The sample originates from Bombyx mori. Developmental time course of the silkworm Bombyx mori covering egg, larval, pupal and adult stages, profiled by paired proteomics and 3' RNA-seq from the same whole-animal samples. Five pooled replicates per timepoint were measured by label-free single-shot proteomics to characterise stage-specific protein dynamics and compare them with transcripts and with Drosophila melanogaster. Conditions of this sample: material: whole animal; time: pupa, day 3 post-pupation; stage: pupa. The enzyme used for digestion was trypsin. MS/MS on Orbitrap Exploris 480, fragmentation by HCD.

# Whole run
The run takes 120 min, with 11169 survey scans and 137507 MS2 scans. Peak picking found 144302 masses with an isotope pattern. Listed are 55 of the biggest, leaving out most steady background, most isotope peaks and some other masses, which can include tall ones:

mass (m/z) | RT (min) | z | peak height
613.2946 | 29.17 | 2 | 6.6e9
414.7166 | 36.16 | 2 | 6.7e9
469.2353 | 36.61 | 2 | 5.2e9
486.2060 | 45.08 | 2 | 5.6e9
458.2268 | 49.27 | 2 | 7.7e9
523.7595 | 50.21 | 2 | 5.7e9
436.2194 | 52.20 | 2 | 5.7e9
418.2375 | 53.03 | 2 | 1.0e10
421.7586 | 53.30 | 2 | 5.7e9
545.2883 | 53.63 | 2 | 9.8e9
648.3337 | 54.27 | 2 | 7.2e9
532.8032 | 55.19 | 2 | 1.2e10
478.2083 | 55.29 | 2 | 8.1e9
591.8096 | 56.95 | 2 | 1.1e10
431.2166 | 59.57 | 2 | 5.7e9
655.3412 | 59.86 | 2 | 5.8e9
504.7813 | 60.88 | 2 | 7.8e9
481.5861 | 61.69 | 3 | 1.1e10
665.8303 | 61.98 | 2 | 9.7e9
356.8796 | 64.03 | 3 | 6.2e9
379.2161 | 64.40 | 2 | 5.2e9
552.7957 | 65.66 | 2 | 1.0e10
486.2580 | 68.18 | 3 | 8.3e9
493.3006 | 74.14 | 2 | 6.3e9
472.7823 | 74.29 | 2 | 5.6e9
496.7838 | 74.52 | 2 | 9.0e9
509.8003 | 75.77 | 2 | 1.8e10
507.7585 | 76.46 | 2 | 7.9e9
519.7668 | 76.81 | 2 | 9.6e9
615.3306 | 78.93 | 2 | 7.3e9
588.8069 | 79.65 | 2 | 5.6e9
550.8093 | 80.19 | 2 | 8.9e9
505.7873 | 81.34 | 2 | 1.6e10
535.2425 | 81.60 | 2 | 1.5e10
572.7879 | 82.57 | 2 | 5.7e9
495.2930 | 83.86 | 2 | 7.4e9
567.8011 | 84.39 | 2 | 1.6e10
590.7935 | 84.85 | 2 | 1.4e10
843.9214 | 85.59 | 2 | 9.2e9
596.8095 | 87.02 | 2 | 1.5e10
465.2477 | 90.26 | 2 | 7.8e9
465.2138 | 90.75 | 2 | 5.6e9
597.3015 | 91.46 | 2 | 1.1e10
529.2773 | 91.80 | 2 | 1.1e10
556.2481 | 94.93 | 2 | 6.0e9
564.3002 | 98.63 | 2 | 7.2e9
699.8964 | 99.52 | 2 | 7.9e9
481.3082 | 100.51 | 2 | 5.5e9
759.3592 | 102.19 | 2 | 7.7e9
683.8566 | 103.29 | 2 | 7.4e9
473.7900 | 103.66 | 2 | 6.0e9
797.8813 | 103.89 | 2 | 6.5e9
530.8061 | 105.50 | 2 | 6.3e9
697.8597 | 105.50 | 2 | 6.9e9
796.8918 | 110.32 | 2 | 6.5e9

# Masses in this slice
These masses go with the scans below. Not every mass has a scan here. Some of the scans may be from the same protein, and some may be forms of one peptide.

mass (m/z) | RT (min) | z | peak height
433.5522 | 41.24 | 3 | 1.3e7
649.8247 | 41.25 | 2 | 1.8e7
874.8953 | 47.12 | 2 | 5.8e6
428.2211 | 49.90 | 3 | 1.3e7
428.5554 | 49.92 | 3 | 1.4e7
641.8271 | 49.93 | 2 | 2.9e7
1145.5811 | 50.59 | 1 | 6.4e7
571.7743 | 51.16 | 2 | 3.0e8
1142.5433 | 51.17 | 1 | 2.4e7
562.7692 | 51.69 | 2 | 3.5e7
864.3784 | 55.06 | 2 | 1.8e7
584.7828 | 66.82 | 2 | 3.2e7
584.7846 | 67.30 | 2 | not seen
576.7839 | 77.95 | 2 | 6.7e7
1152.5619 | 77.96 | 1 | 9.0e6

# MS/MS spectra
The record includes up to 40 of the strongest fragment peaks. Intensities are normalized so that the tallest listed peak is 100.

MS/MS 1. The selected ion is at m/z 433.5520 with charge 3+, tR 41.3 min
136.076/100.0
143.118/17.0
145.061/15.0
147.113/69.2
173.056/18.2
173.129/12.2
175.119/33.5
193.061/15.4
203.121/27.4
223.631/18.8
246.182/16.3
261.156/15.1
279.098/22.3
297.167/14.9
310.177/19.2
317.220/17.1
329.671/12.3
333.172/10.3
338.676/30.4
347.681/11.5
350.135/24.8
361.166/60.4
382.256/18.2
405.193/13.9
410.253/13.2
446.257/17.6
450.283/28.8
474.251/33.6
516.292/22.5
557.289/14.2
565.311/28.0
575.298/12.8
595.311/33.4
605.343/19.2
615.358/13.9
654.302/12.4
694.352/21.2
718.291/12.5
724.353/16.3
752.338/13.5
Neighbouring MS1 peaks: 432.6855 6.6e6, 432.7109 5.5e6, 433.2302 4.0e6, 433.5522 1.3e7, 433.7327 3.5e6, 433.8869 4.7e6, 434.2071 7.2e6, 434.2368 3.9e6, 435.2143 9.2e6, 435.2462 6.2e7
Peak annotations:
y1 +K	147.113
y2 +V	246.182
y3 +A	317.220
y5 +YD	595.311
y6 +E	724.353
b3 +RM[Oxidation]G	361.166
b4 +L	474.251
b5 +T	575.298
b3-CH4SO	297.167
b4-CH4SO	410.253
b5-H2O	557.289
a3	333.172
a4	446.257
internal-YD	279.098
internal-YDA	350.135
imm. Y	136.076
Proposed peptide: RM[Oxidation]GLTEYDAVK (0.99)

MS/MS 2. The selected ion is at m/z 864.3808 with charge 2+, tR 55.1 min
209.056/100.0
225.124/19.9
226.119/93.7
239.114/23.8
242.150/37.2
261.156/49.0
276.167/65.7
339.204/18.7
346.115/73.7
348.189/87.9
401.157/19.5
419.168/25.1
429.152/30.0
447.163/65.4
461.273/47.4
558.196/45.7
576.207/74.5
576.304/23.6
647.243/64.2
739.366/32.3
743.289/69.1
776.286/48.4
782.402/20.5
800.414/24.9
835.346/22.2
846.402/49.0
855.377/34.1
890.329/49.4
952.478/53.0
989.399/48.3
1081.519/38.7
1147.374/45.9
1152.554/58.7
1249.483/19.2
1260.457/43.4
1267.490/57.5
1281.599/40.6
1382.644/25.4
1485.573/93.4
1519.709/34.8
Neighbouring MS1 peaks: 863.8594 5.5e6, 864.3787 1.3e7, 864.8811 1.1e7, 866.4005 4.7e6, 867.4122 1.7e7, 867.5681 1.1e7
Peak annotations:
y2 +NK	261.156
y3 +S	348.189
y4 +I	461.273
y5 +D	576.304
y6 +Y	739.366
y9 +GGV	952.478
y10 +E	1081.519
y11 +A	1152.554
y12 +E	1281.599
y13 +T	1382.644
y14 +H	1519.709
b2 +GE[Cation:Na]	209.056
b3 +H	346.115
b4 +T	447.163
b5 +E	576.207
b6 +A	647.243
b7 +E	776.286
b9 +GG	890.329
b10 +V	989.399
b12 +YD	1267.490
b4-H2O	429.152
b5-H2O	558.196
b12-H2O	1249.483
a4	419.168
prec-H2O^2+	855.377
internal-HT	239.114
Proposed peptide: GEHTEAEGGVYDISNK with a sodium ion in place of a proton (+21.982 Da) (unlocalised) (0.90)

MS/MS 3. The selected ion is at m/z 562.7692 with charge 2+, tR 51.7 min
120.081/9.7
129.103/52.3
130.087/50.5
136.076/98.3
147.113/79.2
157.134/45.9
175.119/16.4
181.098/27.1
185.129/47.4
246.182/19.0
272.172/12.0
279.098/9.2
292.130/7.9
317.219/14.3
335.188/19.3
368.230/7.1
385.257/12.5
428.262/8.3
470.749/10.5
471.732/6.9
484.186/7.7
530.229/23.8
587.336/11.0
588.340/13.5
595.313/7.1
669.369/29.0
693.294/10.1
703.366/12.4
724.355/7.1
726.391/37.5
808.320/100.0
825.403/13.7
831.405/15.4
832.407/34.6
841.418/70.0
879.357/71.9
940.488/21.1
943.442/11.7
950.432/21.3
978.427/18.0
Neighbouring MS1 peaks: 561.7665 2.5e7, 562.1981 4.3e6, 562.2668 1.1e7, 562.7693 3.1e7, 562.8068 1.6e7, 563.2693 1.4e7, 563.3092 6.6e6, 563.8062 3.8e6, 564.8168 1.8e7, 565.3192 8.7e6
Peak annotations:
y1 +K	147.113
y2 +V	246.182
y3 +A	317.219
y5 +YD	595.313
y6 +E	724.355
b5	530.229
b6 +Y	693.294
b7 +D	808.320
b8 +A	879.357
b9 +V	978.427
y1-H2O	129.103
y1-NH3	130.087
a9	950.432
internal-YD	279.098
imm. Y	136.076
Proposed peptide: M[Oxidation]GLT[Dehydrated]EYDAVK (0.35)

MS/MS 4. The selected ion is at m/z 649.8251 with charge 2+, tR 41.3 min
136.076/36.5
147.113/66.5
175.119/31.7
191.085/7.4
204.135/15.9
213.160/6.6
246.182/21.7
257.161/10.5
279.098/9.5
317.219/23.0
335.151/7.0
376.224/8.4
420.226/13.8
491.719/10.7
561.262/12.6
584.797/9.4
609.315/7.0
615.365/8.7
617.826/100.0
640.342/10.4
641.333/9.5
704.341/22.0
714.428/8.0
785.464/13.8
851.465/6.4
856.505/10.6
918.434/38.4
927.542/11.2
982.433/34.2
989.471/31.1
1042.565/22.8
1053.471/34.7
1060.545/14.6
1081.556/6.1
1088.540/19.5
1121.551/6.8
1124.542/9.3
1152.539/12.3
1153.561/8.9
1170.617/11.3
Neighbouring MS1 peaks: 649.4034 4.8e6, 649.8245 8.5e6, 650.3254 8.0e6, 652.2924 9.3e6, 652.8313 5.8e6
The same neutral mass as scan 1, at another charge and at about the same time. The peaks in common include scan 1's y1, y2 and y3.
Peak annotations:
y1 +K	147.113
y2 +V	246.182
y3 +A	317.219
b6	704.341
b8 +YD	982.433
b8^2+	491.719
b9 +A	1053.471
b10 +V	1152.539
y10-H2O	1124.542
b6-CH4SO	640.342
b8-CH4SO	918.434
b9-CH4SO	989.471
b10-CH4SO	1088.540
prec-CH4SO^2+	617.826
imm. Y	136.076
Proposed peptide: RM[Oxidation]GLTEYDAVK (0.90)

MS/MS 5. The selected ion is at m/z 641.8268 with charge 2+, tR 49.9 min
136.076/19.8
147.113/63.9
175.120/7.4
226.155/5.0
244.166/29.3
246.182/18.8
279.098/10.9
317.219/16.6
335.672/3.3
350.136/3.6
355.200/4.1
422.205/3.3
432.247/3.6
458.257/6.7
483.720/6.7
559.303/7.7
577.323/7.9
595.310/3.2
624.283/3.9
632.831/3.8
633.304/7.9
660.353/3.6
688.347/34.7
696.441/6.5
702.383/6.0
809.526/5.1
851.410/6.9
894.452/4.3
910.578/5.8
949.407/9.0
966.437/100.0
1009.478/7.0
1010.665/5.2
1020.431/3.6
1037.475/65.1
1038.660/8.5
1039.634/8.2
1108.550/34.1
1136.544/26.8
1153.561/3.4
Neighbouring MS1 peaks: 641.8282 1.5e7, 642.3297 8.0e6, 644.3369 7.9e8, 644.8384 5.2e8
Relative to scan 1, the neutral mass is about 16.00 Da lighter. The peaks in common include scan 1's y1, y2, y3 and y5. Moved by the same mass: scan 1's b4 to 458.257, b5 to 559.303.
Peak annotations:
y1 +K	147.113
y2 +V	246.182
y3 +A	317.219
y4 +D	432.247
y5 +Y	595.310
b4	458.257
b5 +T	559.303
b6 +E	688.347
b7 +Y	851.410
b8 +D	966.437
b8^2+	483.720
b9 +A	1037.475
b10 +V	1136.544
b6-H2O^2+	335.672
b8-NH3	949.407
a6	660.353
a9	1009.478
a10	1108.550
internal-YD	279.098
internal-YDA	350.136
imm. Y	136.076
Proposed peptide: RMGLTEYDAVK (0.99)

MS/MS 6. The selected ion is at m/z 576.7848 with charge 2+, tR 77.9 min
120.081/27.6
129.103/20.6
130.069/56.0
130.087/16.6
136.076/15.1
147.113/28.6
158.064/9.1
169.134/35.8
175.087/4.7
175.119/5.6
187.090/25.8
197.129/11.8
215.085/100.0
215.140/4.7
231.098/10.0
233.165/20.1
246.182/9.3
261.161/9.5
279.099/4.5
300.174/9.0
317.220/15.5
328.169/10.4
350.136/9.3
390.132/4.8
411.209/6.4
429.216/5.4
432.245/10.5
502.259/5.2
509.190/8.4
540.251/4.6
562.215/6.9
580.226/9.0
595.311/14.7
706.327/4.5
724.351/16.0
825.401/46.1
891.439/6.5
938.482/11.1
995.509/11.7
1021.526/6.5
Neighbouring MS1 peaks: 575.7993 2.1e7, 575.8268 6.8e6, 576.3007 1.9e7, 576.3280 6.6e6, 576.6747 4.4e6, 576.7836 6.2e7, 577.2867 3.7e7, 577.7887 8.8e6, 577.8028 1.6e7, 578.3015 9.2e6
Relative to scan 5, the neutral mass is about 130.08 Da lighter. Shared peaks include scan 5's y1, y2, y3, y4 and y5. Shifted by that mass: scan 5's b4 to 328.169 (b3 here), b5 to 429.216 (b4 here).
Peak annotations:
y1 +K	147.113
y2 +V	246.182
y3 +A	317.220
y4 +D	432.245
y5 +Y	595.311
y6 +E	724.351
y7 +T	825.401
y8 +L	938.482
y9 +G	995.509
b1 +[Delta:H(2)C(2)]-M	158.064
b2 +G	215.085
b3 +L	328.169
b4 +T	429.216
y1-H2O	129.103
y1-NH3	130.087
b4-H2O	411.209
b5-H2O	540.251
a1	130.069
a2	187.090
a3	300.174
internal-LT-H2O	197.129
internal-LT	215.140
internal-TE	231.098
internal-YD	279.099
internal-YDA	350.136
internal-TEYD	509.190
imm. Y	136.076
Proposed peptide: [Delta:H(2)C(2)]-MGLTEYDAVK (0.90)

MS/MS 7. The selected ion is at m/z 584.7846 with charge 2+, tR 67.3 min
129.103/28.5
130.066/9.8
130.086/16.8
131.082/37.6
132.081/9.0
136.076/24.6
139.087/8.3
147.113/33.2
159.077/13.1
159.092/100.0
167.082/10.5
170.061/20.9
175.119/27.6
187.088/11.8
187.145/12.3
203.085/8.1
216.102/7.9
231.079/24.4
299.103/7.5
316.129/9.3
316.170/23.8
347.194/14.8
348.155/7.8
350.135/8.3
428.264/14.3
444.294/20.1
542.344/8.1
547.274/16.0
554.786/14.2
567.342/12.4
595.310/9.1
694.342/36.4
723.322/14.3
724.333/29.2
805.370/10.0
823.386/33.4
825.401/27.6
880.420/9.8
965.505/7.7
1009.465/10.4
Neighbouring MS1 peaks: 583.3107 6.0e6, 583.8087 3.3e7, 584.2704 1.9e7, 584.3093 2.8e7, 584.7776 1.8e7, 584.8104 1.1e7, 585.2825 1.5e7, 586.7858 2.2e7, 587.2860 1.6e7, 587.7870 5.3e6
Peak annotations:
y1 +K	147.113
y5	595.310
y7 +TE	825.401
b2 +[Acetyl]-MG	231.079
y1-H2O	129.103
y1-NH3	130.086
a2	203.085
a3	316.170
internal-YDA	350.135
imm. Y	136.076
Proposed peptide: [Acetyl]-MGLTEYDAVK (0.35)

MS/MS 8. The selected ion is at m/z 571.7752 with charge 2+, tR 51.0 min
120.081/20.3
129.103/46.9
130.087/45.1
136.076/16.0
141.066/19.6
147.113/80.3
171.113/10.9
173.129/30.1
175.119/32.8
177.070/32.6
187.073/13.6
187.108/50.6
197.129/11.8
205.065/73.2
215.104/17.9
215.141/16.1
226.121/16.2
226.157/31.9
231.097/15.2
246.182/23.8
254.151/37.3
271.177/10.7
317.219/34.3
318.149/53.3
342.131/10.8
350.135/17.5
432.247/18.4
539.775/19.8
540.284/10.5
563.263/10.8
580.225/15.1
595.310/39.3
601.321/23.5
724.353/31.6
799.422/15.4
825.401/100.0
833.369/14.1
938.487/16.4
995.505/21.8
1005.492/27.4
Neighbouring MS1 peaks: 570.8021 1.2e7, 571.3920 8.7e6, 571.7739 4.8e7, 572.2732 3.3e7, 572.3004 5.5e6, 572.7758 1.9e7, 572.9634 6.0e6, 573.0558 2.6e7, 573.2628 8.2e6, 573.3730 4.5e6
Against scan 1, the neutral mass is about 156.10 Da lighter. Recurring here: that scan's y1, y2, y3, y5 and y6. Shifted by that mass: that scan's b3 to 205.065 (b2 here), b4 to 318.149 (b3 here).
Peak annotations:
y1 +K	147.113
y2 +V	246.182
y3 +A	317.219
y4 +D	432.247
y5 +Y	595.310
y6 +E	724.353
y7 +T	825.401
y8 +L	938.487
y9 +G	995.505
b2 +M[Oxidation]G	205.065
b3 +L	318.149
y1-H2O	129.103
y1-NH3	130.087
b2-CH4SO	141.066
b3-CH4SO	254.151
b8-CH4SO	833.369
a2	177.070
prec-CH4SO^2+	539.775
prec-NH3^2+	563.263
internal-GL	171.113
internal-DA	187.073
internal-LT-H2O	197.129
internal-LT	215.141
internal-TE	231.097
internal-YDA	350.135
imm. Y	136.076
Proposed peptide: M[Oxidation]GLTEYDAVK (0.99)

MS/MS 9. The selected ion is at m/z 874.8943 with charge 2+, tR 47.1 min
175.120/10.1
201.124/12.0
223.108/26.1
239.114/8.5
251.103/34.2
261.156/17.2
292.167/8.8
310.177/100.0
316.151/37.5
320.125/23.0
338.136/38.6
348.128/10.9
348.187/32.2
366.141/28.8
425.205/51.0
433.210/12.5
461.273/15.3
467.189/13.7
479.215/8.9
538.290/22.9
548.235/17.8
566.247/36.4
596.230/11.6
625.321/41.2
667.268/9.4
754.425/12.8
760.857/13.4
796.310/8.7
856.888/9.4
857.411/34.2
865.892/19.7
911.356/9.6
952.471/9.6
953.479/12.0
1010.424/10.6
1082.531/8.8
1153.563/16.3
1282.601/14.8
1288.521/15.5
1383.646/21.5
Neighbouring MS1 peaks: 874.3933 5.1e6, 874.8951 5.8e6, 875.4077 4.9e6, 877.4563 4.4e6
Peak annotations: no ion series assigned
Proposed peptide: none found

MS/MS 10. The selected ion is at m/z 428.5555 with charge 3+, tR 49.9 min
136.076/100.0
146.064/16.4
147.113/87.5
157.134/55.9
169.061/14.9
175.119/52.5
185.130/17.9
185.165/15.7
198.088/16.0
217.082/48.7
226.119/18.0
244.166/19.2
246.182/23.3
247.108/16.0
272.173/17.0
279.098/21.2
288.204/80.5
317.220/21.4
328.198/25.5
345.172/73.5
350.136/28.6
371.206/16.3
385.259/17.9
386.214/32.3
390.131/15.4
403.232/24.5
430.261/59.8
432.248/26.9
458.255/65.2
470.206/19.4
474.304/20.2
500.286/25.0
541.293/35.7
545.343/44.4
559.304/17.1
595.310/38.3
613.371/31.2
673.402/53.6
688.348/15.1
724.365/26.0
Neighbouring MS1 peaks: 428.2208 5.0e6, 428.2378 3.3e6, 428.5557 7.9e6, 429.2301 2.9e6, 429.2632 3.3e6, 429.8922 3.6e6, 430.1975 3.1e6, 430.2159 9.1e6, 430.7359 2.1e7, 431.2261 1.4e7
Peak annotations:
y1 +K	147.113
y2 +V	246.182
y3 +A	317.220
y4 +D	432.248
y5 +Y	595.310
b3 +RMG	345.172
b4 +L	458.255
b5 +T	559.304
b6 +E	688.348
b5-H2O	541.293
a4	430.261
internal-YDA	350.136
imm. Y	136.076
Proposed peptide: RMGLTEYDAVK picked at isotope +1 (0.99)

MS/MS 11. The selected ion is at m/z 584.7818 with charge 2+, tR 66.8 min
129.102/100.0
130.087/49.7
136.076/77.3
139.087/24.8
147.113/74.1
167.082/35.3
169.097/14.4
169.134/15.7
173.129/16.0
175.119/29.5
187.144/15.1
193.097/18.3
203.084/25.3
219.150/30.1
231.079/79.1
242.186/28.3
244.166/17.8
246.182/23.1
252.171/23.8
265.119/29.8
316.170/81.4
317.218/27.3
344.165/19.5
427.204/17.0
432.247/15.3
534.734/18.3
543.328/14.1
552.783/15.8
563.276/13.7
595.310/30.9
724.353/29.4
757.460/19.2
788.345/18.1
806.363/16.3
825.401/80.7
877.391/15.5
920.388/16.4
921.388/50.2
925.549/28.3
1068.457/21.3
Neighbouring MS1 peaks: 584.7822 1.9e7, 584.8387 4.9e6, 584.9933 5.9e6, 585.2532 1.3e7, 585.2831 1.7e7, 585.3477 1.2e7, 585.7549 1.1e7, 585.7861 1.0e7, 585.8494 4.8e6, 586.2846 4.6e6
Against scan 6, the neutral mass is about 15.99 Da heavier. Shared peaks include scan 6's y1, y2, y3, y4, y5, y6 and y7. Shifted by that mass: that scan's b2 to 231.079, b3 to 344.165.
Peak annotations:
y1 +K	147.113
y2 +V	246.182
y3 +A	317.218
y4 +D	432.247
y5 +Y	595.310
y6 +E	724.353
y7 +T	825.401
b2 +[Delta:H(2)C(2)]-M[Oxidation]G	231.079
b3 +L	344.165
y1-H2O	129.102
y1-NH3	130.087
b2-CH4SO	167.082
b4-H2O	427.204
b7-CH4SO	788.345
a2	203.084
a3	316.170
prec-CH4SO^2+	552.783
imm. Y	136.076
Proposed peptide: [Delta:H(2)C(2)]-M[Oxidation]GLTEYDAVK (0.85)

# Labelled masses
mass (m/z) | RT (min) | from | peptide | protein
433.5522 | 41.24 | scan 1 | RM[Oxidation]GLTEYDAVK | arginine kinase (K4PWX1)
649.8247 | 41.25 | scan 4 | RM[Oxidation]GLTEYDAVK | arginine kinase (K4PWX1)
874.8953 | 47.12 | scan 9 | unknown | -
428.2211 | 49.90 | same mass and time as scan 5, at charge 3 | RMGLTEYDAVK | arginine kinase (K4PWX1)
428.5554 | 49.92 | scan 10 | RMGLTEYDAVK picked at isotope +1 | arginine kinase (K4PWX1)
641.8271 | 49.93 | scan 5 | RMGLTEYDAVK | arginine kinase (K4PWX1)
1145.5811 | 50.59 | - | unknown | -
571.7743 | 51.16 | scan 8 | M[Oxidation]GLTEYDAVK | arginine kinase (K4PWX1)
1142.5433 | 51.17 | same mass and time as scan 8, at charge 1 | M[Oxidation]GLTEYDAVK | arginine kinase (K4PWX1)
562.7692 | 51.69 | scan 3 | M[Oxidation]GLT[Dehydrated]EYDAVK (only a guess) | arginine kinase (K4PWX1), if the peptide is right
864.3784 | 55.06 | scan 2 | GEHTEAEGGVYDISNK with a sodium ion in place of a proton (+21.982 Da); the site is not settled | arginine kinase (K4PWX1)
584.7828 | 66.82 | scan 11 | [Delta:H(2)C(2)]-M[Oxidation]GLTEYDAVK | arginine kinase (K4PWX1)
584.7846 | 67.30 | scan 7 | [Acetyl]-MGLTEYDAVK (only a guess) | arginine kinase (K4PWX1), if the peptide is right
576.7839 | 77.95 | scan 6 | [Delta:H(2)C(2)]-MGLTEYDAVK | arginine kinase (K4PWX1)
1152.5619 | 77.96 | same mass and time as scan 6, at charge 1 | [Delta:H(2)C(2)]-MGLTEYDAVK | arginine kinase (K4PWX1)

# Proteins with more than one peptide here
- Scans 1, 2, 4, 5, 6, 8, 10 and 11: 3 peptides of arginine kinase (AK, K4PWX1). These scans cover residues 342-357 and 359-369 of its 385 residues. Scans 3 and 7 may belong here too.